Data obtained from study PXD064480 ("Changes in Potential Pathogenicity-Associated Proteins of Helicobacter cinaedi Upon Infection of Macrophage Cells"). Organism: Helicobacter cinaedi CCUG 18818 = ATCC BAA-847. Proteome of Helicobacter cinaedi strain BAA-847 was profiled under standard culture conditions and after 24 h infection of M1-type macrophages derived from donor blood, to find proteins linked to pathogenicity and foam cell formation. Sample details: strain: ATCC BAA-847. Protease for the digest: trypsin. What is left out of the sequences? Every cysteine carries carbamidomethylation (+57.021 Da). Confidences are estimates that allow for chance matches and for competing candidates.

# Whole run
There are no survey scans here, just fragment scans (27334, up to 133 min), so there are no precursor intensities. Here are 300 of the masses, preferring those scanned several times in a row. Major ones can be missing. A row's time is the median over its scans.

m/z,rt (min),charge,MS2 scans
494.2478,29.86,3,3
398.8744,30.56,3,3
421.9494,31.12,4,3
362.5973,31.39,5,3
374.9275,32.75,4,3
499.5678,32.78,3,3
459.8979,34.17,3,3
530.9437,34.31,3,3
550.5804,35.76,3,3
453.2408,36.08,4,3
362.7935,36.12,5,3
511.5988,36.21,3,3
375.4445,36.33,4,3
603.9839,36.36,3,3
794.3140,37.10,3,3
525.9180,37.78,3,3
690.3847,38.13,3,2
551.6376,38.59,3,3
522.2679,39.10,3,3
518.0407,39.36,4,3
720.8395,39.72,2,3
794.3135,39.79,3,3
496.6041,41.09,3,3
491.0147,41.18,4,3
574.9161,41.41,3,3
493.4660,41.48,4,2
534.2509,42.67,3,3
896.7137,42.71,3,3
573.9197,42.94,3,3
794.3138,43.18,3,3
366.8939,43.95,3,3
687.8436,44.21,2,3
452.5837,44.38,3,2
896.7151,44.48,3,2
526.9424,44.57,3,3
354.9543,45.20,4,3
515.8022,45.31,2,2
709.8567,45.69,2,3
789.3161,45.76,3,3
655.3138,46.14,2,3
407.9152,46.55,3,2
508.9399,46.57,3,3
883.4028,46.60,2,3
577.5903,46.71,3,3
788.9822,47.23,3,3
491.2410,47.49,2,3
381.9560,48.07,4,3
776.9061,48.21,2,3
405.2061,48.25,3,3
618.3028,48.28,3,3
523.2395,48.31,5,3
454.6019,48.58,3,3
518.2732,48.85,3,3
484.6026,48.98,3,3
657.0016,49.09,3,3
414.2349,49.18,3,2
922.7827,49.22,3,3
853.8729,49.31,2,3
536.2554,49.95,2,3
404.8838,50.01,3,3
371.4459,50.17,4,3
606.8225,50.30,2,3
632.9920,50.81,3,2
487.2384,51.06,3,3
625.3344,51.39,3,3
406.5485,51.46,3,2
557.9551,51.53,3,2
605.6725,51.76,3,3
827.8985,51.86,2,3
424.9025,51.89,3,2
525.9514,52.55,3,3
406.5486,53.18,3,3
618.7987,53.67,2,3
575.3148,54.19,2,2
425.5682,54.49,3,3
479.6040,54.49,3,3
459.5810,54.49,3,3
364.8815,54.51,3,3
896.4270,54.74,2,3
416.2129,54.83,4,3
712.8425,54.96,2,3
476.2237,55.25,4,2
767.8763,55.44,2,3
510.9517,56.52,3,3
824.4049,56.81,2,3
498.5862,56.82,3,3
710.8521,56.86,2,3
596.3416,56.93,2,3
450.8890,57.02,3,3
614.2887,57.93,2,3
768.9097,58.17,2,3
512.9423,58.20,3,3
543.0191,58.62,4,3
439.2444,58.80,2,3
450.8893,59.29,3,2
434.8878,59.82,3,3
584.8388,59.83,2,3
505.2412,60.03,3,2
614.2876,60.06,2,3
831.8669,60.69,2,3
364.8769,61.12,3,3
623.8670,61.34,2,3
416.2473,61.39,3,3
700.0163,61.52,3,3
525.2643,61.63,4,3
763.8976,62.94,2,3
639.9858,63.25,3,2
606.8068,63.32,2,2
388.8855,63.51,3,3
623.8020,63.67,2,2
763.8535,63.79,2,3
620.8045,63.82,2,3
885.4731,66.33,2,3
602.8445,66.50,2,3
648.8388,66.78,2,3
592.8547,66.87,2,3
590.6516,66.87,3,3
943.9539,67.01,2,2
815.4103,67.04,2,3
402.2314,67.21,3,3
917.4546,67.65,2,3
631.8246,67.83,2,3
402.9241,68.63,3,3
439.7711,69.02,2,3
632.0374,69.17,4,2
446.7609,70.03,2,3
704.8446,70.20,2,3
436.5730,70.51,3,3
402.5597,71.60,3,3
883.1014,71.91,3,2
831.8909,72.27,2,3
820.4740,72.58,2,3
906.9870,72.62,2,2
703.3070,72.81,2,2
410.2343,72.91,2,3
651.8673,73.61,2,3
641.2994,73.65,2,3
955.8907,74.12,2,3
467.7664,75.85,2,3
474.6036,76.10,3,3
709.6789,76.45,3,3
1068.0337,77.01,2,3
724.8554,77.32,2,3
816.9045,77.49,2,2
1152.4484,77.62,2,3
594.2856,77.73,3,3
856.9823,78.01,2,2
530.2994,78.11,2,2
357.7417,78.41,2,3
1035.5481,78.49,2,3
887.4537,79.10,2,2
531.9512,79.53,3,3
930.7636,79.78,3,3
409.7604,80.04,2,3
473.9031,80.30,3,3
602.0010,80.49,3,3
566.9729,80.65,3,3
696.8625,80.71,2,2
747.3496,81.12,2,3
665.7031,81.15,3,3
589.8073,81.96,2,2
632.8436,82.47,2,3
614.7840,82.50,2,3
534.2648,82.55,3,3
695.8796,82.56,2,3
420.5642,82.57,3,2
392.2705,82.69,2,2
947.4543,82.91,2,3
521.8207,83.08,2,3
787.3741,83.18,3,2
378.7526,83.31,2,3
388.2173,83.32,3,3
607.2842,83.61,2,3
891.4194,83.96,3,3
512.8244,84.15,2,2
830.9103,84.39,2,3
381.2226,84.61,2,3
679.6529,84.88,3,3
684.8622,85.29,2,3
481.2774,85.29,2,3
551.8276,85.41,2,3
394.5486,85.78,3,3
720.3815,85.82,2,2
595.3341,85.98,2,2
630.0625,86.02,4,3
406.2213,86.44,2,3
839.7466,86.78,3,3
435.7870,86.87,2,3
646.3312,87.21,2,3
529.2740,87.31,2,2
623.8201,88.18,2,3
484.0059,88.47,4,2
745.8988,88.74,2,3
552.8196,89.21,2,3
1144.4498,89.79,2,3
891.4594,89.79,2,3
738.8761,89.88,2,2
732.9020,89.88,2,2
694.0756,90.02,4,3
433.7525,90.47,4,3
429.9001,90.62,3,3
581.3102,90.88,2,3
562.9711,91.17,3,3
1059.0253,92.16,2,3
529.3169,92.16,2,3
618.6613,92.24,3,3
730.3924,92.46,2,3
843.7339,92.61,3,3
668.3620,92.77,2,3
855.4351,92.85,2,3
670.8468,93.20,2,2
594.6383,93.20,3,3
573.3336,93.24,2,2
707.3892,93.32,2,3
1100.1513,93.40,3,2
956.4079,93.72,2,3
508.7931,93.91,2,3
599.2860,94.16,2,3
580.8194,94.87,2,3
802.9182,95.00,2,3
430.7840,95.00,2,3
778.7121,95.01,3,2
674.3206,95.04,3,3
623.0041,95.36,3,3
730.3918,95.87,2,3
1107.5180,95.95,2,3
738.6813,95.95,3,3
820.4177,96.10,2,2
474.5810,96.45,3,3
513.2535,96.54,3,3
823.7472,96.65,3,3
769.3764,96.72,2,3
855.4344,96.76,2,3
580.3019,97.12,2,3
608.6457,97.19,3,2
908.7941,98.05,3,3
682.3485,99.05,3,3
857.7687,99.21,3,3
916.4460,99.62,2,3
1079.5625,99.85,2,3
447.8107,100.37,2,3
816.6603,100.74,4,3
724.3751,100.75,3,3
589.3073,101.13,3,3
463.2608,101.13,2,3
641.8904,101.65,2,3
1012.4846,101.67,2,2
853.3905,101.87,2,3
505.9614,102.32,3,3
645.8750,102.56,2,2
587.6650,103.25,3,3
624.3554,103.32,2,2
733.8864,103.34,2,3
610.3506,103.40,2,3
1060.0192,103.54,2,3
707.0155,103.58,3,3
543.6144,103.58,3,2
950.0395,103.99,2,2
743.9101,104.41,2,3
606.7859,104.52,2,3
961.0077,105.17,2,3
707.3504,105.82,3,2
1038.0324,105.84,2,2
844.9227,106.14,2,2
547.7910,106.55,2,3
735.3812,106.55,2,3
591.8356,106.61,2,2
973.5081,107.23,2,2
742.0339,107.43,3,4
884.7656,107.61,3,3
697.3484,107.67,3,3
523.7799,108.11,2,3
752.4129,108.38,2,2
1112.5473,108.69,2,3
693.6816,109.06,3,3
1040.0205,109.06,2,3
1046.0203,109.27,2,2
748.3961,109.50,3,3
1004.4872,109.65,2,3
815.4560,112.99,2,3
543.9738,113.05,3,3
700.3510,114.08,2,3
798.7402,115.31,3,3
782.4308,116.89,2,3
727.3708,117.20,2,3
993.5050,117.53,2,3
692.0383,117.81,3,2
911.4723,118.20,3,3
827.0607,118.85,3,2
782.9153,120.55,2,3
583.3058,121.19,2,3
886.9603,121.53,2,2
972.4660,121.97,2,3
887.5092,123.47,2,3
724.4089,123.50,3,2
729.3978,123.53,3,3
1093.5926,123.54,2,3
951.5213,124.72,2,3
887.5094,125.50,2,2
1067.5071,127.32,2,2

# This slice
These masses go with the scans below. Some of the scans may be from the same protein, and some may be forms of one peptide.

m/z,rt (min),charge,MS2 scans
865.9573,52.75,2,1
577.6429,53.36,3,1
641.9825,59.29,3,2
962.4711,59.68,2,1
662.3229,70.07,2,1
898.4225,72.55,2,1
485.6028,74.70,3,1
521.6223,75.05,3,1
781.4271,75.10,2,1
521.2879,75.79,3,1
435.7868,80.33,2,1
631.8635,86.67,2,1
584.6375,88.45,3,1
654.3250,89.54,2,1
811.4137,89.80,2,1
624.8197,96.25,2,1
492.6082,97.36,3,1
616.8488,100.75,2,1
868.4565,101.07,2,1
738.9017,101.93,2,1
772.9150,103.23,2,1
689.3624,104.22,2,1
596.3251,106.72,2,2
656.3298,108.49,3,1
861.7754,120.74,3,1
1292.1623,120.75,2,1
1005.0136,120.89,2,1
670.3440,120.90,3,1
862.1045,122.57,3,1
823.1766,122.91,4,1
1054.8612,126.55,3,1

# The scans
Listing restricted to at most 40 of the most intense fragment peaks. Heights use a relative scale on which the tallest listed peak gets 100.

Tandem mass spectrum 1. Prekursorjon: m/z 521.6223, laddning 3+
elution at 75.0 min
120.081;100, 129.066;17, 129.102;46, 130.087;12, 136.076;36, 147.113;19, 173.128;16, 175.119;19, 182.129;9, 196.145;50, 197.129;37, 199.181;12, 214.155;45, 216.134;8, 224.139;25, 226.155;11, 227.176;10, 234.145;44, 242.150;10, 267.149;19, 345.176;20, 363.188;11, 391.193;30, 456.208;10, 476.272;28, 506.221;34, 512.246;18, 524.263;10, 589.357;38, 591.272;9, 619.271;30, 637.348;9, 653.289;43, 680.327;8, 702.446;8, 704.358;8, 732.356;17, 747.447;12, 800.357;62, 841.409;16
Peak identities:
y1: 147.113
y2: 234.145
y3: 363.188
y4: 476.272
y5: 589.357
y6: 702.446
b2: 242.150
y1-H2O: 129.102
y1-NH3: 130.087
y2-H2O: 216.134
y3-H2O: 345.176
b2-H2O: 224.139
b6-NH3: 680.327
a2: 214.155
internal-PKDD: 456.208
internal-PKDDY: 619.271
internal-PKDDYI: 732.356
Y immonium: 136.076
Candidates, best first:
1) QIPKDDYIILESK at M+1	very strong

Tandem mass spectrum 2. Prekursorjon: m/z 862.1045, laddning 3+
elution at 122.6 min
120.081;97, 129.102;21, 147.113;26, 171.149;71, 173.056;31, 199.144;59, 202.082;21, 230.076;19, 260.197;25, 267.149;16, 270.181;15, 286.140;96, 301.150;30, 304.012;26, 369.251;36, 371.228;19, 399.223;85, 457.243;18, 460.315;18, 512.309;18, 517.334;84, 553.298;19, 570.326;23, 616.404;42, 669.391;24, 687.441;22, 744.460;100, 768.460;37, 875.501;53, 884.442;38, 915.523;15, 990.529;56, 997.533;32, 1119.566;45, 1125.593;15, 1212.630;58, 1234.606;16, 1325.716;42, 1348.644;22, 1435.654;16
Peak identities:
y1: 147.113
y2: 260.197
y4: 460.315
y5: 517.334
y6: 616.404
y7: 687.441
y8: 744.460
y9: 875.501
y10: 990.529
y11: 1119.566
y12: 1234.606
y13: 1348.644
y14: 1435.654
b2: 199.144
b4: 369.251
b7: 669.391
b8: 768.460
b9: 915.523
y1-H2O: 129.102
a2: 171.149
internal-SN: 202.082
internal-NN[Deamidated]: 230.076
internal-VIG: 270.181
internal-VSN: 301.150
internal-GSLI: 371.228
F immonium: 120.081
Candidates, best first:
1) VVIGVSNVFFSSNN[Deamidated]EDMGAVGSLIK	strong
2) VVIGVSNVFFSSN[Deamidated]NEDMGAVGSLIK	very weak
Positional isomers that this scan does not fully resolve.

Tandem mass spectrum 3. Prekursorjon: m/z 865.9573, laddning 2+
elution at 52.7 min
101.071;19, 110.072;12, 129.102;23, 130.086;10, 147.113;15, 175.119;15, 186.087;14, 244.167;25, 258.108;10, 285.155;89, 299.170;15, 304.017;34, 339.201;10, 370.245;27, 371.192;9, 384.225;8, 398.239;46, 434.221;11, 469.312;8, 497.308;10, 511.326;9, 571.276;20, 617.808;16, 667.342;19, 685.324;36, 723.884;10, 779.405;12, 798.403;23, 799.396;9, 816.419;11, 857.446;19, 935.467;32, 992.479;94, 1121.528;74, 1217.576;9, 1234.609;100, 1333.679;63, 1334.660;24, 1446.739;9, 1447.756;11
Peak identities:
y1: 175.119
y3: 434.221
y4: 571.276
y5: 685.324
y6: 798.403
y7: 935.467
y8: 992.479
y9: 1121.528
y10: 1234.609
y10²⁺: 617.808
y11: 1333.679
y11²⁺: 667.342
y12²⁺: 723.884
y14²⁺: 816.419
b3: 285.155
b4: 398.239
b5: 497.308
y10-NH3: 1217.576
y13-NH3²⁺: 779.405
a2: 129.102
a4: 370.245
a5: 469.312
precursor-NH3²⁺: 857.446
internal-GQ: 186.087
internal-GQI: 299.170
Q immonium: 101.071
H immonium: 110.072
Candidates, best first:
1) VGQIVLEGHINHCVR	very strong

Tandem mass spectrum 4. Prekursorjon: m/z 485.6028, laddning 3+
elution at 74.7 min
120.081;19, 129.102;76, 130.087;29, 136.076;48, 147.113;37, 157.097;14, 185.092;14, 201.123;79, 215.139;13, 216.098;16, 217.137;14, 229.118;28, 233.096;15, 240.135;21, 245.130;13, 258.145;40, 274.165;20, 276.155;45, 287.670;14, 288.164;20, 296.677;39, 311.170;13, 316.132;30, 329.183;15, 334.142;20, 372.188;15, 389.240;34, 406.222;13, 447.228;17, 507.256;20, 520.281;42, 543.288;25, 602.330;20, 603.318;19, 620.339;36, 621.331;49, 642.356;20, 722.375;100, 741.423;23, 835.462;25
Peak identities:
y1: 147.113
y2: 276.155
y3: 389.240
y4: 520.281
y5: 621.331
y5²⁺: 311.170
y6: 722.375
y7: 835.462
b4: 507.256
b5: 620.339
y1-H2O: 129.102
y1-NH3: 130.087
y2-H2O: 258.145
b5-H2O: 602.330
b5-NH3: 603.318
internal-TL: 215.139
internal-NT: 216.098
internal-MI-CO: 217.137
internal-TM: 233.096
internal-MI: 245.130
internal-TTM-H2O: 316.132
internal-NTL: 329.183
internal-TTM: 334.142
internal-ITTM: 447.228
Y immonium: 136.076
Candidates, best first:
1) YKNTLITTMIEK	very strong

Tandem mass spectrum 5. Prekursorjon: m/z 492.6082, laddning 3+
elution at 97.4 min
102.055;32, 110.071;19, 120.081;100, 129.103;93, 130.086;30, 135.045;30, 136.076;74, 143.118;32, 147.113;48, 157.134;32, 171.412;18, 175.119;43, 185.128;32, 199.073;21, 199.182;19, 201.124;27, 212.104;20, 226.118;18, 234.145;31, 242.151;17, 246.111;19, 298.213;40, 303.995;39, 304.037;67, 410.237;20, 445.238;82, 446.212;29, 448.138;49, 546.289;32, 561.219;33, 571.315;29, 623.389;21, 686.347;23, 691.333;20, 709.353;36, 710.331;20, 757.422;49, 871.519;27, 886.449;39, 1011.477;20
Peak identities:
y1: 147.113
y2: 234.145
y4: 445.238
y5: 546.289
y6: 709.353
b2: 185.128
b3: 298.213
y1-H2O: 129.103
y1-NH3: 130.086
a2: 157.134
E immonium: 102.055
Y immonium: 136.076
Candidates, best first:
1) LALLQEVYTPNSK	very strong

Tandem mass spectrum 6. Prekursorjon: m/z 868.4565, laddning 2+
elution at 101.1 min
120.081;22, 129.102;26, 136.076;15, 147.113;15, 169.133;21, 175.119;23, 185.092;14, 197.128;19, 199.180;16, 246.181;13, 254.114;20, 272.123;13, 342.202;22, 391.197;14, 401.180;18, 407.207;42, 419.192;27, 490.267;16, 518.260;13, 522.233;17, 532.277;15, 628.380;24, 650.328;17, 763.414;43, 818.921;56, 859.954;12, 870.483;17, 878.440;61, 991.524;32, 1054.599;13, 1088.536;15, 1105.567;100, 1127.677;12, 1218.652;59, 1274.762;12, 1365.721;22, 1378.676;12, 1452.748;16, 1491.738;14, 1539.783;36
Peak identities:
y1: 175.119
y3: 407.207
y4: 522.233
y5: 650.328
y6: 763.414
y7: 878.440
y8: 991.524
y9: 1105.567
y10: 1218.652
y11: 1365.721
y12: 1452.748
y13: 1539.783
y14²⁺: 818.921
b2: 197.128
b5: 518.260
y9-NH3: 1088.536
a2: 169.133
a5: 490.267
internal-PS: 185.092
internal-PSS-H2O: 254.114
internal-PSS: 272.123
internal-IDI: 342.202
internal-PSSF: 419.192
internal-PSSFI: 532.277
F immonium: 120.081
Candidates, best first:
1) VPSSFINIDIKDTMR	very strong

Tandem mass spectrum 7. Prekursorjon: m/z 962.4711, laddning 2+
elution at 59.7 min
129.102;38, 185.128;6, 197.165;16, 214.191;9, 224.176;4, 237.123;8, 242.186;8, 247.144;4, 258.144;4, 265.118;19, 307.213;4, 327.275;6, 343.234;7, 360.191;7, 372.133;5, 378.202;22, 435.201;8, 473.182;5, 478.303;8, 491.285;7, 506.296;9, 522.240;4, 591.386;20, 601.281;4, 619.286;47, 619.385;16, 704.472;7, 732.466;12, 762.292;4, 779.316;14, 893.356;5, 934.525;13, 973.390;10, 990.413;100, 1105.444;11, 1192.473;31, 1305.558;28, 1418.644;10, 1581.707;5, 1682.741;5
Peak identities:
y3: 435.201
y4: 522.240
y5: 619.286
y6: 779.316
y7: 893.356
y8: 990.413
y9: 1105.444
y10: 1192.473
y11: 1305.558
y12: 1418.644
y13: 1581.707
y14: 1682.741
b2: 242.186
b3: 343.234
b4: 506.296
b5: 619.385
b6: 732.466
b8: 934.525
y1-H2O: 129.102
y2-NH3: 258.144
y5-H2O: 601.281
y6-NH3: 762.292
y8-NH3: 973.390
b2-H2O: 224.176
a2: 214.191
a4: 478.303
a5: 591.386
a6: 704.472
internal-TY-CO: 237.123
internal-TY: 265.118
internal-ITY-H2O: 360.191
internal-PNC: 372.133
internal-ITY: 378.202
internal-PSCQ: 473.182
internal-ITYI: 491.285
Candidates, best first:
1) KITYIISDPNCPSCQK	very strong

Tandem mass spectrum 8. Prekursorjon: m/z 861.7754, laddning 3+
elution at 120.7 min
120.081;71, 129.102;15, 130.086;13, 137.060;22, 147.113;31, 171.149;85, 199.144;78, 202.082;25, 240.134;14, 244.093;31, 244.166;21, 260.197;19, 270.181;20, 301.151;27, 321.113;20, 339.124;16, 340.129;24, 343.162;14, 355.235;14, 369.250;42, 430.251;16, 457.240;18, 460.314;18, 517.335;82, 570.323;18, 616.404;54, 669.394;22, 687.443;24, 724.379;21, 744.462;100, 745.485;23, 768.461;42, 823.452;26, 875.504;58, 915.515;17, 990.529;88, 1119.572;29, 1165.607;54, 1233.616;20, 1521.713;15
Compared with scan 2, the neutral mass is about 0.99 Da lighter. Recurring here: that scan's y4, y5, y6, y7, y8, y9, y10 and y11. Moved by the same mass: scan 2's y12 to 1233.616.
Peak identities:
y1: 147.113
y2: 260.197
y4: 460.314
y5: 517.335
y6: 616.404
y7: 687.443
y8: 744.462
y9: 875.504
y10: 990.529
y11: 1119.572
y12: 1233.616
y15: 1521.713
b2: 199.144
b4: 369.250
b7: 669.394
b8: 768.461
y1-H2O: 129.102
y1-NH3: 130.086
a2: 171.149
internal-SN: 202.082
internal-NE: 244.093
internal-VIG: 270.181
internal-VSN: 301.151
F immonium: 120.081
Candidates, best first:
1) VVIGVSNVFFSSNNEDMGAVGSLIK	very strong

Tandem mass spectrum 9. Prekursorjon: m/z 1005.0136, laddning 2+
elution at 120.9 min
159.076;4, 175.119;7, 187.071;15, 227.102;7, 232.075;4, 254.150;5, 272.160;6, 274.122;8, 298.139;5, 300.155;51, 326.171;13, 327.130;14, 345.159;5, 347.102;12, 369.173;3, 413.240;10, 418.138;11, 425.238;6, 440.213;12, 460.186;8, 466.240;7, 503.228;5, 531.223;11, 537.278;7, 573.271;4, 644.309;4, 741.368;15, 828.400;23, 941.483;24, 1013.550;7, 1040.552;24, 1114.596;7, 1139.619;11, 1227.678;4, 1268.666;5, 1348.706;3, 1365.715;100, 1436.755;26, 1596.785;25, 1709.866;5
Peak identities:
y1: 175.119
y3: 466.240
y4: 537.278
y7: 828.400
y8: 941.483
y9: 1040.552
y10: 1139.619
y12: 1365.715
y13: 1436.755
y14: 1596.785
y15: 1709.866
b2: 187.071
b3: 300.155
b4: 413.240
b5: 573.271
b6: 644.309
b12: 1268.666
a2: 159.076
a3: 272.160
internal-PE: 227.102
internal-CA: 232.075
internal-IC: 274.122
internal-APE: 298.139
internal-PEV: 326.171
internal-ICA: 345.159
internal-PEVV: 425.238
Candidates, best first:
1) DAIICAPEVVLSGFAYQR	very strong

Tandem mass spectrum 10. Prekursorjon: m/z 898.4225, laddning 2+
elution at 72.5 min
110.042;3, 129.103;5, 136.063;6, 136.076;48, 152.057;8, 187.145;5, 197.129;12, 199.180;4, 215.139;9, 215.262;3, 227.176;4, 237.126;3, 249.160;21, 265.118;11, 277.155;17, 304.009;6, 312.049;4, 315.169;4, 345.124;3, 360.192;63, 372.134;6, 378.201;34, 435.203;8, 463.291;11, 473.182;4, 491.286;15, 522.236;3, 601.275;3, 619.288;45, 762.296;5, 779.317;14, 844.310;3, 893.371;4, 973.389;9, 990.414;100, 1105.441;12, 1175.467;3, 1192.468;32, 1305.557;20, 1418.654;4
Relative to scan 7, the neutral mass is about 128.10 Da lighter. The peaks in common include that scan's y5, y6, y7, y8, y9, y10, y11 and y12. Shifted by that mass: scan 7's b3 to 215.139 (b2 here), b4 to 378.201 (b3 here), b5 to 491.286 (b4 here).
Peak identities:
y3: 435.203
y4: 522.236
y5: 619.288
y6: 779.317
y7: 893.371
y8: 990.414
y9: 1105.441
y10: 1192.468
y11: 1305.557
y12: 1418.654
b2: 215.139
b3: 378.201
b4: 491.286
y1-H2O: 129.103
y5-H2O: 601.275
y6-NH3: 762.296
y8-NH3: 973.389
b2-H2O: 197.129
b3-H2O: 360.192
a2: 187.145
a4: 463.291
internal-II-CO: 199.180
internal-II: 227.176
internal-YI-CO: 249.160
internal-TY: 265.118
internal-YI: 277.155
internal-CPS: 345.124
internal-PNC: 372.134
internal-PSCQ: 473.182
Y immonium: 136.076
Candidates, best first:
1) ITYIISDPNCPSCQK	very strong

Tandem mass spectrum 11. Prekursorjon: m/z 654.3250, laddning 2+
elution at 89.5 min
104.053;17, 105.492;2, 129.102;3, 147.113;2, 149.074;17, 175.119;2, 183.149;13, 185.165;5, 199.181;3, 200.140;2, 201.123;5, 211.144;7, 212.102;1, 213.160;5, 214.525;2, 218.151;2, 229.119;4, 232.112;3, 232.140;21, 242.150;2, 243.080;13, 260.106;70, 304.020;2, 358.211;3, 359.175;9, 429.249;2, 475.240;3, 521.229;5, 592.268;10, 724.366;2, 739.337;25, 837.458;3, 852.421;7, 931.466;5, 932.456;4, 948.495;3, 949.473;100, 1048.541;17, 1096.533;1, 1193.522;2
Peak identities:
y1: 175.119
y2: 232.140
y5: 521.229
y6: 592.268
y7: 739.337
y8: 852.421
y9: 949.473
y9²⁺: 475.240
y10: 1048.541
b2: 260.106
b3: 359.175
y9-H2O: 931.466
y9-NH3: 932.456
b2-NH3: 243.080
a2: 232.112
internal-PI-CO: 183.149
internal-PI: 211.144
internal-PIF: 358.211
internal-PIFA: 429.249
M immonium: 104.053
Candidates, best first:
1) MQVPIFASSDGR	very strong

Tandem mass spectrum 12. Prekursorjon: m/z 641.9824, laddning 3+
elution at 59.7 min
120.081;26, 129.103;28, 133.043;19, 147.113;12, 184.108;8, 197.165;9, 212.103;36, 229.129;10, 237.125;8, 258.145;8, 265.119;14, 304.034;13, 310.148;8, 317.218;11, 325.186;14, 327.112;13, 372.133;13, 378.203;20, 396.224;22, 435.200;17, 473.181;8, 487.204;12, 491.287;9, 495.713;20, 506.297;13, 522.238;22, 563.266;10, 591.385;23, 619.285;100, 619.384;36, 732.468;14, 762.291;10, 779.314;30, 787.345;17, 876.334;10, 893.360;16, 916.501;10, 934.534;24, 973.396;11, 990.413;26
The same neutral mass as scan 7, at another charge and at about the same time. Recurring here: that scan's b6, b8, y3, y4, y5, y6, y7 and y8.
Peak identities:
y1: 147.113
y3: 435.200
y4: 522.238
y5: 619.285
y5²⁺: 310.148
y6: 779.314
y7: 893.360
y8: 990.413
y8²⁺: 495.713
b4: 506.297
b5: 619.384
b6: 732.468
b8: 934.534
y1-H2O: 129.103
y2-NH3: 258.145
y6-NH3: 762.291
y7-NH3: 876.334
y8-NH3: 973.396
y8-NH3²⁺: 487.204
b8-H2O: 916.501
a5: 591.385
internal-PN-CO: 184.108
internal-PN: 212.103
internal-TY-CO: 237.125
internal-TY: 265.119
internal-PNC: 372.133
internal-ITY: 378.203
internal-PSCQ: 473.181
internal-ITYI: 491.287
C(cam) immonium: 133.043
Candidates, best first:
1) KITYIISDPNCPSCQK	very strong

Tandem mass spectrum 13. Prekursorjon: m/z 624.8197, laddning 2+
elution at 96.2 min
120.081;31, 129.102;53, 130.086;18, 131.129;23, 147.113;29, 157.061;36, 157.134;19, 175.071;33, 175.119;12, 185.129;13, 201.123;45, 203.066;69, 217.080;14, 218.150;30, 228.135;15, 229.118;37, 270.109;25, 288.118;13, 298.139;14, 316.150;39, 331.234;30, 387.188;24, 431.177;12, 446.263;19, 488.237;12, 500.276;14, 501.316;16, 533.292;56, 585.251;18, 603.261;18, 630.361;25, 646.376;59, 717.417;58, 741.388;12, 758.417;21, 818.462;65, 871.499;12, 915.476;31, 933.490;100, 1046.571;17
Peak identities:
y1: 147.113
y2: 218.150
y3: 331.234
y4: 446.263
y5: 533.292
y6: 646.376
y7: 717.417
y8: 818.462
y9: 933.490
y10: 1046.571
b2: 203.066
b3: 316.150
b4: 431.177
b6: 603.261
y1-H2O: 129.102
y1-NH3: 130.086
y2-NH3: 201.123
y9-H2O: 915.476
b3-H2O: 298.139
b6-H2O: 585.251
a2: 175.071
internal-AL-CO: 157.134
internal-AL: 185.129
internal-DT: 217.080
internal-DI: 229.118
internal-DTA-H2O: 270.109
internal-DTA: 288.118
internal-ALSD: 387.188
Candidates, best first:
1) SDIDTALSDLAK	very strong

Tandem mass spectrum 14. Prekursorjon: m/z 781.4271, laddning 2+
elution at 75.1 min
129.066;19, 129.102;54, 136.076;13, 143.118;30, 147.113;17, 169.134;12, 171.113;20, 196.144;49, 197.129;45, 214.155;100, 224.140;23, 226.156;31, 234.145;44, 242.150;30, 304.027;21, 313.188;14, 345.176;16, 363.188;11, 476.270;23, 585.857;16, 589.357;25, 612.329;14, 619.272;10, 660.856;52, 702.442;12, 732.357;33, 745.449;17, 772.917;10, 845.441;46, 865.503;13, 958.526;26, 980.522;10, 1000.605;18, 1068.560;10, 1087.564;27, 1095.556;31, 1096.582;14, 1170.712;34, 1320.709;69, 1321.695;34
Peak identities:
y1: 147.113
y2: 234.145
y3: 363.188
y4: 476.270
y5: 589.357
y6: 702.442
y7: 865.503
y8: 980.522
y9: 1095.556
y10²⁺: 612.329
y11: 1320.709
y11²⁺: 660.856
b2: 242.150
y1-H2O: 129.102
y3-H2O: 345.176
b2-H2O: 224.140
a2: 214.155
precursor-NH3²⁺: 772.917
internal-PK: 226.156
internal-PKDDY: 619.272
internal-PKDDYI: 732.357
Y immonium: 136.076
Candidates, best first:
1) QIPKDDYIILESK	very strong

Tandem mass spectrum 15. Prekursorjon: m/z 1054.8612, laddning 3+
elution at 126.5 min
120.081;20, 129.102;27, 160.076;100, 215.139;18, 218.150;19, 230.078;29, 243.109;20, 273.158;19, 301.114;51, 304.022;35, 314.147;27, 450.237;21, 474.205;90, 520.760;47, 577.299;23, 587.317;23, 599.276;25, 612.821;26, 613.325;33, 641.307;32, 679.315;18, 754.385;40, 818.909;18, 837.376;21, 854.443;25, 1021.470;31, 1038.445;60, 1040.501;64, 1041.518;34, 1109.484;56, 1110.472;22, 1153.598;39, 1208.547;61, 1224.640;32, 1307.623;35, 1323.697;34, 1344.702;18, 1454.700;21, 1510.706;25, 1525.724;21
Peak identities:
y2: 218.150
y4: 450.237
y6: 679.315
y8: 837.376
y10: 1038.445
y11: 1109.484
y12: 1208.547
y13: 1307.623
y14: 1454.700
y15: 1525.724
b5: 641.307
b6: 754.385
b9: 1040.501
b9²⁺: 520.760
b10: 1153.598
b10²⁺: 577.299
b11: 1224.640
b11²⁺: 612.821
b12: 1323.697
b16²⁺: 854.443
y1-H2O: 129.102
internal-ND: 230.078
internal-NQ: 243.109
internal-AND: 301.114
internal-ANQ: 314.147
F immonium: 120.081
b11²⁺+i: 613.325
Candidates, best first:
1) NHFEILSQALAVANQAFVVASNSANDTMAK at M+1	very strong

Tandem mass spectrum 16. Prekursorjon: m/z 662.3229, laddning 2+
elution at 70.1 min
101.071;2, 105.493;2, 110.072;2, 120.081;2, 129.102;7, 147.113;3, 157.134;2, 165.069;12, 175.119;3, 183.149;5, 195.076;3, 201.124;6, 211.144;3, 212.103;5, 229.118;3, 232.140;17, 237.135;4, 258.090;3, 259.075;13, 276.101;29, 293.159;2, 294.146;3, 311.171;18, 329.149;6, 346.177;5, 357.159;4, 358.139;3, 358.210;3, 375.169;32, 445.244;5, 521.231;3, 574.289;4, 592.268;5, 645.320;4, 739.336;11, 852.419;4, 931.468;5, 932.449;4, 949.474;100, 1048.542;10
Relative to scan 11, this peptide measures about 16.00 Da heavier. The peaks in common include scan 11's y1, y2, y5, y6, y7, y8, y9 and y10. Moved by the same mass: scan 11's b2 to 276.101, b3 to 375.169.
Peak identities:
y1: 175.119
y2: 232.140
y5: 521.231
y6: 592.268
y7: 739.336
y8: 852.419
y9: 949.474
y10: 1048.542
b2: 276.101
b3: 375.169
y9-H2O: 931.468
y9-NH3: 932.449
b2-CH4SO: 212.103
b2-H2O: 258.090
b2-NH3: 259.075
b3-CH4SO: 311.171
b3-H2O: 357.159
b3-NH3: 358.139
internal-PI-CO: 183.149
internal-PI: 211.144
internal-PIF: 358.210
Q immonium: 101.071
F immonium: 120.081
Candidates, best first:
1) M[Oxidation]QVPIFASSDGR	very strong

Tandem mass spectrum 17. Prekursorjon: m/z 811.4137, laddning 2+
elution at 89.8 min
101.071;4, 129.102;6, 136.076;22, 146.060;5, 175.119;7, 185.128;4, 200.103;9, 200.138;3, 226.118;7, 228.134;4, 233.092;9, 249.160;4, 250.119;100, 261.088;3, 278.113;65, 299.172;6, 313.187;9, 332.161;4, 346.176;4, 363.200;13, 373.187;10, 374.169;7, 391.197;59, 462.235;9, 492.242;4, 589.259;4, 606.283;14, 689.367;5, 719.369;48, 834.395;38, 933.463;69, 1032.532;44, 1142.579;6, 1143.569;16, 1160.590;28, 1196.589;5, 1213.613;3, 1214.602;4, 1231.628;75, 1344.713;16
Peak identities:
y1: 175.119
y3: 363.200
y4: 492.242
y5: 606.283
y6: 719.369
y7: 834.395
y8: 933.463
y9: 1032.532
y10: 1160.590
y11: 1231.628
y12: 1344.713
b2: 278.113
b3: 391.197
b4: 462.235
b6: 689.367
y3-NH3: 346.176
y5-NH3: 589.259
y10-H2O: 1142.579
y10-NH3: 1143.569
y11-H2O: 1213.613
y11-NH3: 1214.602
b2-NH3: 261.088
b3-H2O: 373.187
b3-NH3: 374.169
a2: 250.119
internal-IA: 185.128
internal-AQ: 200.103
internal-QV-CO: 200.138
internal-QV: 228.134
internal-AQV: 299.172
internal-IAQ: 313.187
Q immonium: 101.071
Y immonium: 136.076
Candidates, best first:
1) NYIAQVVDINETSR	very strong

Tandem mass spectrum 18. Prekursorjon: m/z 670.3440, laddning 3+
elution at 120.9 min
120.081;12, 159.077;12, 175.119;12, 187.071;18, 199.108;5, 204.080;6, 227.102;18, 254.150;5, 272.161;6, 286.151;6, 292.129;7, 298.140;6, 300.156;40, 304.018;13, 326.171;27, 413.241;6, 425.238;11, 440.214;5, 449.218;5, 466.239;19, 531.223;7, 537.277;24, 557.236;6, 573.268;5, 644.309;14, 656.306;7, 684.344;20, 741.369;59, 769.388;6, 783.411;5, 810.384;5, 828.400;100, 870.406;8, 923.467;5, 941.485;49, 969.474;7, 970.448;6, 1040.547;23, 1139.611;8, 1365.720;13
Same neutral mass as scan 9, at another charge and at about the same time. Shared peaks include scan 9's y1, y3, y4, y7, y8, y9, y10 and y12.
Peak identities:
y1: 175.119
y3: 466.239
y4: 537.277
y5: 684.344
y7: 828.400
y8: 941.485
y9: 1040.547
y10: 1139.611
y12: 1365.720
b2: 187.071
b3: 300.156
b4: 413.241
b5: 573.268
b6: 644.309
b7: 741.369
b8: 870.406
b9: 969.474
y2-NH3: 286.151
y3-NH3: 449.218
y7-H2O: 810.384
y8-H2O: 923.467
a2: 159.077
a3: 272.161
internal-PE-CO: 199.108
internal-PE: 227.102
internal-YQ: 292.129
internal-APE: 298.140
internal-PEV: 326.171
internal-PEVV: 425.238
F immonium: 120.081
Candidates, best first:
1) DAIICAPEVVLSGFAYQR	very strong

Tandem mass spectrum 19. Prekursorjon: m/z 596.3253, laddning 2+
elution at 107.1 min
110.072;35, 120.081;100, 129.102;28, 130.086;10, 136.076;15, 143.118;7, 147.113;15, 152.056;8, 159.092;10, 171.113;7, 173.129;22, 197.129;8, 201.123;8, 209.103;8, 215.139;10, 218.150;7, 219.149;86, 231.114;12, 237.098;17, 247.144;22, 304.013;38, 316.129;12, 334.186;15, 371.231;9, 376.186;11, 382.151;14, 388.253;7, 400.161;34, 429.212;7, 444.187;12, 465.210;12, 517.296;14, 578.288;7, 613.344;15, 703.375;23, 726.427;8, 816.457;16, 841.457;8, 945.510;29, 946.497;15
Peak identities:
y1: 147.113
y3: 388.253
y4: 517.296
y5: 703.375
y6: 816.457
y7: 945.510
b2: 247.144
b3: 376.186
y1-H2O: 129.102
y1-NH3: 130.086
y3-NH3: 371.231
a2: 219.149
internal-WE: 316.129
internal-ELW: 429.212
internal-WEQ: 444.187
F immonium: 120.081
W immonium: 159.092
Candidates, best first:
1) FVELWEQIK	very strong

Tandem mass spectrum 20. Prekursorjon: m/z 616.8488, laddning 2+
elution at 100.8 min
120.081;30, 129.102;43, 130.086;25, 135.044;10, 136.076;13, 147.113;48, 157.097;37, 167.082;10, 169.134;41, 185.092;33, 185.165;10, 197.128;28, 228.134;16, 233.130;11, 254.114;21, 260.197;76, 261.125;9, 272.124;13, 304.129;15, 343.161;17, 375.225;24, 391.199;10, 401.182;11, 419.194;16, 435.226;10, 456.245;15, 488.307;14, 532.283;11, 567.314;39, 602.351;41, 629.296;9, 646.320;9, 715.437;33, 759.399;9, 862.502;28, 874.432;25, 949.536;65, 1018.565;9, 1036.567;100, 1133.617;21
Relative to scan 6, this peptide measures about 503.22 Da lighter. Recurring here: scan 6's b2. Shifted by that mass: scan 6's y5 to 147.113 (y1 here), y6 to 260.197 (y2 here), y7 to 375.225 (y3 here), y8 to 488.307 (y4 here), y9 to 602.351 (y5 here).
Peak identities:
y1: 147.113
y2: 260.197
y3: 375.225
y4: 488.307
y5: 602.351
y6: 715.437
y7: 862.502
y8: 949.536
y9: 1036.567
y10: 1133.617
y10²⁺: 567.314
b2: 197.128
y1-H2O: 129.102
y1-NH3: 130.086
y9-H2O: 1018.565
a2: 169.134
internal-PS-CO: 157.097
internal-PS-H2O: 167.082
internal-PS: 185.092
internal-IN: 228.134
internal-PSS-H2O: 254.114
internal-PSS: 272.124
internal-NID: 343.161
internal-PSSF: 419.194
internal-SSFI: 435.226
internal-INID: 456.245
internal-PSSFIN: 646.320
F immonium: 120.081
Candidates, best first:
1) VPSSFINIDIK	very strong

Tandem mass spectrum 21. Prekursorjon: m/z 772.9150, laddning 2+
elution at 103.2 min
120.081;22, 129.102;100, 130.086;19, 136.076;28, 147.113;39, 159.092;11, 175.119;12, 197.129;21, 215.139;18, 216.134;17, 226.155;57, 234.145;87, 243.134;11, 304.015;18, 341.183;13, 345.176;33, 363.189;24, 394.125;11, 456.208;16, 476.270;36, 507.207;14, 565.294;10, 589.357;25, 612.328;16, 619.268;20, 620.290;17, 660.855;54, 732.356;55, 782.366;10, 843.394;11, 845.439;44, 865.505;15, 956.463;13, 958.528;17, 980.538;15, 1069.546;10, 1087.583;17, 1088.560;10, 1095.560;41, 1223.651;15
Relative to scan 14, this peptide measures about 17.02 Da lighter. Shared peaks include scan 14's y3, y4, y5, y7, y8, y9, y10²⁺ and y11²⁺.
Peak identities:
y1: 147.113
y2: 234.145
y3: 363.189
y4: 476.270
y5: 589.357
y7: 865.505
y8: 980.538
y9: 1095.560
y10: 1223.651
y10²⁺: 612.328
y11²⁺: 660.855
b5: 565.294
b7: 843.394
b8: 956.463
b9: 1069.546
y1-H2O: 129.102
y1-NH3: 130.086
y2-H2O: 216.134
y3-H2O: 345.176
a2: 197.129
internal-LE-CO: 215.139
internal-PK: 226.155
internal-LE: 243.134
internal-PKD: 341.183
internal-DDY: 394.125
internal-PKDD: 456.208
internal-DDYI: 507.207
internal-PKDDY: 619.268
internal-PKDDYI: 732.356
Y immonium: 136.076
Candidates, best first:
1) [Gln->pyro-Glu]-QIPKDDYIILESK	very strong

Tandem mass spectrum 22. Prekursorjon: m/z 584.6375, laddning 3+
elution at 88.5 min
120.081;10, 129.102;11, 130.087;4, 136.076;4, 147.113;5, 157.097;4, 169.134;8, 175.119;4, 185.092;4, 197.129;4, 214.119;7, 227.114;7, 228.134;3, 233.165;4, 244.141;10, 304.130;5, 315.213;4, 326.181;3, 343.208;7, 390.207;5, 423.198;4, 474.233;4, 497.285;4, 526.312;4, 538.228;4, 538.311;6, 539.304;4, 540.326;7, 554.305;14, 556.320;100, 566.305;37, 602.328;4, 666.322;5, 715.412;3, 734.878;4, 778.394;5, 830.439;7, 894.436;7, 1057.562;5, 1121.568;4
Relative to scan 6, the neutral mass is about 15.99 Da heavier. Recurring here: that scan's b2 and y1. Shifted by that mass: that scan's y3 to 423.198, y4 to 538.228, y5 to 666.322, y7 to 894.436, y9 to 1121.568.
Peak identities:
y1: 175.119
y3: 423.198
y4: 538.228
y5: 666.322
y6²⁺: 390.207
y7: 894.436
y9: 1121.568
y12²⁺: 734.878
y13²⁺: 778.394
b2: 197.129
y4-CH4SO: 474.233
y5-CH4SO: 602.328
y6-CH4SO: 715.412
y7-CH4SO: 830.439
y9-CH4SO: 1057.562
a2: 169.134
F immonium: 120.081
Candidates, best first:
1) VPSSFINIDIKDTM[Oxidation]R	very strong

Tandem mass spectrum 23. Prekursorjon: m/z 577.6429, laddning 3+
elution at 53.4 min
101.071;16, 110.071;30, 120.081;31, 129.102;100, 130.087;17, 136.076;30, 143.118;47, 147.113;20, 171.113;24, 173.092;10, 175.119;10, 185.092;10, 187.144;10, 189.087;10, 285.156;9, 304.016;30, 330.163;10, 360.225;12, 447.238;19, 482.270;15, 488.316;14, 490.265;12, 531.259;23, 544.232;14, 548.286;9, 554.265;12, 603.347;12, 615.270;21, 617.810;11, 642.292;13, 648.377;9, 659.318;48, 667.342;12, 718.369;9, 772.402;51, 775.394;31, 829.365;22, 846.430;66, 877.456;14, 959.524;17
The same neutral mass as scan 3, in a different charge state. Recurring here: scan 3's b3, y1, y10²⁺ and y11²⁺.
Peak identities:
y1: 175.119
y10²⁺: 617.810
y11²⁺: 667.342
b3: 285.156
a2: 129.102
Q immonium: 101.071
H immonium: 110.071
Candidates, best first:
1) VGQIVLEGHINHCVR	strong

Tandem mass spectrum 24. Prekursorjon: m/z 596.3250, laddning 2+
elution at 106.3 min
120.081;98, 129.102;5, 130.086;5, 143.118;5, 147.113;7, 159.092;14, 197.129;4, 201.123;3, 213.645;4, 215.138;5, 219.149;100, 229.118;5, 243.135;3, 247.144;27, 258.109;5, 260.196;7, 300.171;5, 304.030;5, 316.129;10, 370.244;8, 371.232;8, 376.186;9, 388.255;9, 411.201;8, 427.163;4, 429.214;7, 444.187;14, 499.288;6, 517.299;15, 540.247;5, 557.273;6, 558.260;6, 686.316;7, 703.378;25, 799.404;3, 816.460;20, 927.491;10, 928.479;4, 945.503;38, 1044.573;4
The same precursor as scan 19. Recurring here: scan 19's b2, b3, y1, y3, y4, y5, y6 and y7.
Peak identities:
y1: 147.113
y2: 260.196
y3: 388.255
y4: 517.299
y5: 703.378
y6: 816.460
y7: 945.503
y8: 1044.573
b2: 247.144
b3: 376.186
y1-H2O: 129.102
y1-NH3: 130.086
y3-H2O: 370.244
y3-NH3: 371.232
y4-H2O: 499.288
y7-H2O: 927.491
y7-NH3: 928.479
a2: 219.149
internal-VE-CO: 201.123
internal-EL-CO: 215.138
internal-VE: 229.118
internal-EL: 243.135
internal-EQ: 258.109
internal-LW: 300.171
internal-WE: 316.129
internal-ELW-H2O: 411.201
internal-ELW: 429.214
internal-WEQ: 444.187
internal-LWEQ: 557.273
F immonium: 120.081
W immonium: 159.092
Candidates, best first:
1) FVELWEQIK	very strong

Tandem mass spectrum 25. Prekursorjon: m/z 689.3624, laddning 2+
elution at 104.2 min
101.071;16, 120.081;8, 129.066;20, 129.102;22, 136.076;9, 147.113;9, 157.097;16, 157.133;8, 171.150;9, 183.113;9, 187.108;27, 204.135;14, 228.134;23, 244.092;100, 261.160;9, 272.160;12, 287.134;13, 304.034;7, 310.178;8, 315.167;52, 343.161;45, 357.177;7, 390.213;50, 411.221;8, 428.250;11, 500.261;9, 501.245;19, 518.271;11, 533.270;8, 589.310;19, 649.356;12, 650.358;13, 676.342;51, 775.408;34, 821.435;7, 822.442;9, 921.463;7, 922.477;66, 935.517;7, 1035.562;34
Peak identities:
y1: 147.113
y2: 204.135
y3: 390.213
y4: 518.271
y5: 589.310
y6: 676.342
y7: 775.408
y8: 922.477
y9: 1035.562
b2: 129.066
b3: 244.092
b4: 343.161
y1-H2O: 129.102
y2-NH3: 187.108
y4-H2O: 500.261
y4-NH3: 501.245
a2: 101.071
a4: 315.167
internal-IF: 261.160
internal-SAQ: 287.134
F immonium: 120.081
Candidates, best first:
1) GADVIFVSAQWGK	very strong

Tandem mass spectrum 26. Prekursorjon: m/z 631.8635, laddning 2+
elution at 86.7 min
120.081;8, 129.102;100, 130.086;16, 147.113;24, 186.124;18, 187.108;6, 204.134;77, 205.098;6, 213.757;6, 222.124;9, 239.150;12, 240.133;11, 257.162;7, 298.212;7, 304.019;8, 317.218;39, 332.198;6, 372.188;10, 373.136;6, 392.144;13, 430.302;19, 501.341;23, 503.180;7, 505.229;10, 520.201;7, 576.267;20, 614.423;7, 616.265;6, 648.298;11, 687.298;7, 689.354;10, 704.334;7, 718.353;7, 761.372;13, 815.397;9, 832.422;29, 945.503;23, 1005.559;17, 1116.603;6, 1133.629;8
Peak identities: nothing assigned
Candidates, best first: unknown
A peptide near this m/z would explain some peaks: KQDEFIALLGK/2 at m/z 631.36, with y1 147.113, y2 204.134, b2 257.162, y3 317.218, b3 372.188, y4 430.302, y5 501.341, y6 614.423, b5 648.298, b7 832.422, b8 945.503, y9 1005.559

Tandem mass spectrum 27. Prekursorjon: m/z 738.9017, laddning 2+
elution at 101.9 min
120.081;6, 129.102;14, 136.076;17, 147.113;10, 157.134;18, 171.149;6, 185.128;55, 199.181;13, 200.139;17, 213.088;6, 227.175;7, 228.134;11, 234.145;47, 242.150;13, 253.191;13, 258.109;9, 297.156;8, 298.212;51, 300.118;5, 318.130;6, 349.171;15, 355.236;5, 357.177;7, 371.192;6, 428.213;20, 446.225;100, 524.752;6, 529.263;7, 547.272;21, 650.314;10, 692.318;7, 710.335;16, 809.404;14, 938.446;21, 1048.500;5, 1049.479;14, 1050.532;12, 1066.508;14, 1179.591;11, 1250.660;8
Against scan 5, this peptide measures about 0.99 Da heavier. Shared peaks include scan 5's b2, b3, y1 and y2. Moved by the same mass: scan 5's y4 to 446.225, y5 to 547.272, y6 to 710.335.
Peak identities:
y1: 147.113
y2: 234.145
y3: 349.171
y4: 446.225
y5: 547.272
y6: 710.335
y7: 809.404
y8: 938.446
y9: 1066.508
y10: 1179.591
b2: 185.128
b3: 298.212
y1-H2O: 129.102
y4-H2O: 428.213
y5-H2O: 529.263
y6-H2O: 692.318
y9-H2O: 1048.500
y9-NH3: 1049.479
y9-H2O²⁺: 524.752
a2: 157.134
internal-LL-CO: 199.181
internal-PN[Deamidated]: 213.088
internal-LL: 227.175
internal-LQ: 242.150
internal-QE: 258.109
internal-PN[Deamidated]S: 300.118
internal-LLQ: 355.236
internal-QEV: 357.177
internal-LQE: 371.192
Y immonium: 136.076
Candidates, best first:
1) LALLQEVYTPN[Deamidated]SK	very strong

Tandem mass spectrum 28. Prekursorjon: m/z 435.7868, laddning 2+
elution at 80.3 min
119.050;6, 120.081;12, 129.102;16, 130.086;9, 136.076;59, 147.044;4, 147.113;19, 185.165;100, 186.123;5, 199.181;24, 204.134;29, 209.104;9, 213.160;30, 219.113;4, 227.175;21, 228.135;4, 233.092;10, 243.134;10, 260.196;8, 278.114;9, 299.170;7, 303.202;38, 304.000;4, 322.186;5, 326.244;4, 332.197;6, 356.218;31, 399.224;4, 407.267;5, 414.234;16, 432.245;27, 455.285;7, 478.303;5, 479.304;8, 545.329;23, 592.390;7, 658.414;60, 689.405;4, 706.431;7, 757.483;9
Peak identities:
y1: 147.113
y2: 204.134
y3: 303.202
y4: 432.245
y5: 545.329
y6: 658.414
y7: 757.483
b2: 213.160
b3: 326.244
y1-H2O: 129.102
y1-NH3: 130.086
y2-H2O: 186.123
y4-H2O: 414.234
a2: 185.165
internal-LI-CO: 199.181
internal-LI: 227.175
internal-IE: 243.134
internal-LIE: 356.218
internal-IEVG: 399.224
internal-VLIE: 455.285
Candidates, best first:
1) LVLIEVGK	very strong

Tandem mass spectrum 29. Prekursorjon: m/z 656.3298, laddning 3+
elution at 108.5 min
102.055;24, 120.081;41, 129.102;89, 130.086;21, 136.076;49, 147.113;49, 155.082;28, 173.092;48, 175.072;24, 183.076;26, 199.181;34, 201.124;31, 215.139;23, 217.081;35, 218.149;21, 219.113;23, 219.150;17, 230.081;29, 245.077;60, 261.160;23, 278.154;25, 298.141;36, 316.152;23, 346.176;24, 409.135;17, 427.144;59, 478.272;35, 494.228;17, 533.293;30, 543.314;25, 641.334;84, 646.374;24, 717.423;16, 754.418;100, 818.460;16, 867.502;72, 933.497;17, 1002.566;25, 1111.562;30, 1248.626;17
Peak identities:
y1: 147.113
y2: 218.149
y5: 533.293
y6: 646.374
y7: 717.423
y8: 818.460
y9: 933.497
y12: 1248.626
b3: 316.152
y1-H2O: 129.102
y1-NH3: 130.086
y2-NH3: 201.124
b3-H2O: 298.141
a2: 175.072
Candidates, best first:
1) DSIADSKSDIDTALSDLAK at M+2	very strong

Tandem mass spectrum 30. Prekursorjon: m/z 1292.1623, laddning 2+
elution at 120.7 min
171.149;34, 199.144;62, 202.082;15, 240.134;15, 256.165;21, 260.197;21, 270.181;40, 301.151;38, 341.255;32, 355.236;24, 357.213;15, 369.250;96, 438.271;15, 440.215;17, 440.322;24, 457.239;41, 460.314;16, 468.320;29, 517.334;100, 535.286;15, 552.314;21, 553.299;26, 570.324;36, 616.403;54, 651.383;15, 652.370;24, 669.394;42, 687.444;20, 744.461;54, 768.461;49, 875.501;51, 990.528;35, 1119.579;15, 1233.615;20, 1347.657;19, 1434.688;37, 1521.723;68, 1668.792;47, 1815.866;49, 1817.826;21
Same neutral mass as scan 8, at another charge and at about the same time. Shared peaks include scan 8's y6, y7, y8, y9, y10, y11, y12 and y15.
Peak identities:
y2: 260.197
y4: 460.314
y5: 517.334
y6: 616.403
y7: 687.444
y8: 744.461
y9: 875.501
y10: 990.528
y11: 1119.579
y12: 1233.615
y13: 1347.657
y14: 1434.688
y15: 1521.723
y16: 1668.792
y17: 1815.866
b2: 199.144
b4: 369.250
b5: 468.320
b7: 669.394
b8: 768.461
b7-H2O: 651.383
b7-NH3: 652.370
a2: 171.149
a4: 341.255
a5: 440.322
internal-SN: 202.082
internal-VIG: 270.181
internal-VSN: 301.151
internal-IGVS: 357.213
Candidates, best first:
1) VVIGVSNVFFSSNNEDMGAVGSLIK	very strong

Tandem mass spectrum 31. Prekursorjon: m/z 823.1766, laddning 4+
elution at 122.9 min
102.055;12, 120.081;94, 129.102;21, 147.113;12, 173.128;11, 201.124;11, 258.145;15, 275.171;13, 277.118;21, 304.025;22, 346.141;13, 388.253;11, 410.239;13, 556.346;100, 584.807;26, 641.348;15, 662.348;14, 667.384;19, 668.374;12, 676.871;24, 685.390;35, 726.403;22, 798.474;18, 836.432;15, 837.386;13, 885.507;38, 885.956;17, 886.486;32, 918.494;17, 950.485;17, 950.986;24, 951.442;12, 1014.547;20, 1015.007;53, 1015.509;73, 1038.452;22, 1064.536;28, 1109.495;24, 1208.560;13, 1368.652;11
Peak identities:
y1: 147.113
y8: 837.386
y10: 1038.452
y11: 1109.495
y12: 1208.560
b10²⁺: 584.807
b11²⁺: 641.348
b12²⁺: 676.871
b13²⁺: 726.403
b17²⁺: 918.494
y1-H2O: 129.102
y2-NH3: 201.124
internal-VAS: 258.145
E immonium: 102.055
F immonium: 120.081
Candidates, best first:
1) KNHFEILSQALAVANQAFVVASNSANDTMAK	strong
Apparently also in the isolation window: LKEQYPSQTLFHQAVEEVFESLEPALQK/4 at m/z 822.93, with y2 275.171, y3 388.253, y5 556.346, b5 662.348, y6 685.390, y7 798.474, y8 885.507, y9 1014.547

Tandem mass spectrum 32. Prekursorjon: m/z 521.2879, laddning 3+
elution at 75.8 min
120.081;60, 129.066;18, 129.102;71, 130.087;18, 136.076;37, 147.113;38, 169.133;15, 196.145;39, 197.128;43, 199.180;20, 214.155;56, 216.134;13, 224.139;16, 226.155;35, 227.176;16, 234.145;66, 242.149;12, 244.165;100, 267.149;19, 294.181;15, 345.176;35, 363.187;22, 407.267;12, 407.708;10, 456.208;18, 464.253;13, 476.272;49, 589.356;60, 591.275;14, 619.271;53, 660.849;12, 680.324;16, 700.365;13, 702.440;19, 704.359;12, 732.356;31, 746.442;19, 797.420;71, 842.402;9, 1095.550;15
Same neutral mass as scan 14, at another charge. Recurring here: that scan's b2, y1, y2, y3, y4, y5, y6 and y9.
Peak identities:
y1: 147.113
y2: 234.145
y3: 363.187
y4: 476.272
y5: 589.356
y6: 702.440
y9: 1095.550
b2: 242.149
y1-H2O: 129.102
y1-NH3: 130.087
y2-H2O: 216.134
y3-H2O: 345.176
b2-H2O: 224.139
b6-NH3: 680.324
b7-H2O: 842.402
a2: 214.155
internal-II-CO: 199.180
internal-PK: 226.155
internal-II: 227.176
internal-PKDD: 456.208
internal-PKDDY: 619.271
internal-PKDDYI: 732.356
Y immonium: 136.076
Candidates, best first:
1) QIPKDDYIILESK	very strong

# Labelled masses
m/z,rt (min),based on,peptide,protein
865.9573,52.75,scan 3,VGQIVLEGHINHCVR,Metal-sensitive transcriptional repressor (A0AAI8QGF0)
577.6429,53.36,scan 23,VGQIVLEGHINHCVR,Metal-sensitive transcriptional repressor (A0AAI8QGF0)
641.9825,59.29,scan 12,KITYIISDPNCPSCQK,Disulphide isomerase (A0AAI8QI83)
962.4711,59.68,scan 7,KITYIISDPNCPSCQK,Disulphide isomerase (A0AAI8QI83)
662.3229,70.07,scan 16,M[Oxidation]QVPIFASSDGR,Disulphide isomerase (A0AAI8QI83)
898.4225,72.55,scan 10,ITYIISDPNCPSCQK,Disulphide isomerase (A0AAI8QI83)
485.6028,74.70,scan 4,YKNTLITTMIEK,Nitrilase/cyanide hydratase (A0AAI8ML37)
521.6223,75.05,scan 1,QIPKDDYIILESK at M+1,Disulphide isomerase (A0AAI8QI83)
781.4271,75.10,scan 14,QIPKDDYIILESK,Disulphide isomerase (A0AAI8QI83)
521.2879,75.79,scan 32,QIPKDDYIILESK,Disulphide isomerase (A0AAI8QI83)
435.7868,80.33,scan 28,LVLIEVGK,Disulphide isomerase (A0AAI8QI83)
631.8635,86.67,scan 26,unknown,-
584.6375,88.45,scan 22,VPSSFINIDIKDTM[Oxidation]R,Disulphide isomerase (A0AAI8QI83)
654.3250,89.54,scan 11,MQVPIFASSDGR,Disulphide isomerase (A0AAI8QI83)
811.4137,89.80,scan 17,NYIAQVVDINETSR,Nitrilase/cyanide hydratase (A0AAI8ML37)
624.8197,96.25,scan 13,SDIDTALSDLAK,Metal-sensitive transcriptional repressor (A0AAI8QGF0)
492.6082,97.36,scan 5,LALLQEVYTPNSK,Disulphide isomerase (A0AAI8QI83)
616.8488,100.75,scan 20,VPSSFINIDIK,Disulphide isomerase (A0AAI8QI83)
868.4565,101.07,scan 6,VPSSFINIDIKDTMR,Disulphide isomerase (A0AAI8QI83)
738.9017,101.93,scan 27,LALLQEVYTPN[Deamidated]SK,Disulphide isomerase (A0AAI8QI83)
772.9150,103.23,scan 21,[Gln->pyro-Glu]-QIPKDDYIILESK,Disulphide isomerase (A0AAI8QI83)
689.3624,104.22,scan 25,GADVIFVSAQWGK,Nitrilase/cyanide hydratase (A0AAI8ML37)
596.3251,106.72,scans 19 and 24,FVELWEQIK,Nitrilase/cyanide hydratase (A0AAI8ML37)
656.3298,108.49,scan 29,DSIADSKSDIDTALSDLAK at M+2,Metal-sensitive transcriptional repressor (A0AAI8QGF0)
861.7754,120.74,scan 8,VVIGVSNVFFSSNNEDMGAVGSLIK,Disulphide isomerase (A0AAI8QI83)
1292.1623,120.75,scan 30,VVIGVSNVFFSSNNEDMGAVGSLIK,Disulphide isomerase (A0AAI8QI83)
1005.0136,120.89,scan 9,DAIICAPEVVLSGFAYQR,Nitrilase/cyanide hydratase (A0AAI8ML37)
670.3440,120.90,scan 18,DAIICAPEVVLSGFAYQR,Nitrilase/cyanide hydratase (A0AAI8ML37)
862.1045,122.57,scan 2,VVIGVSNVFFSSNN[Deamidated]EDMGAVGSLIK (site uncertain),Disulphide isomerase (A0AAI8QI83)
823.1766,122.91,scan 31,KNHFEILSQALAVANQAFVVASNSANDTMAK,Nitrilase/cyanide hydratase (A0AAI8ML37)
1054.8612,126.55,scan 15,NHFEILSQALAVANQAFVVASNSANDTMAK at M+1,Nitrilase/cyanide hydratase (A0AAI8ML37)

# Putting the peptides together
- Scans 1, 2, 5, 6, 7, 8, 10, 11, 12, 14, 16, 20, 21, 22, 27, 28, 30 and 32: 9 peptides of Disulphide isomerase (HCBAA847_2339, A0AAI8QI83). These scans cover residues 56-100, 118-130, 136-151 and 198-225 of its 246 residues.
- Scans 3, 13, 23 and 29: 3 peptides of Metal-sensitive transcriptional repressor (HCBAA847_0433, A0AAI8QGF0). These scans cover residues 48-81 of its 90 residues.
- Scans 4, 9, 15, 17, 18, 19, 24, 25 and 31: 7 peptides of Nitrilase/cyanide hydratase (HCBAA847_0334, A0AAI8ML37). These scans cover residues 34-51, 73-84, 148-169, 172-202 and 220-233 of its 246 residues.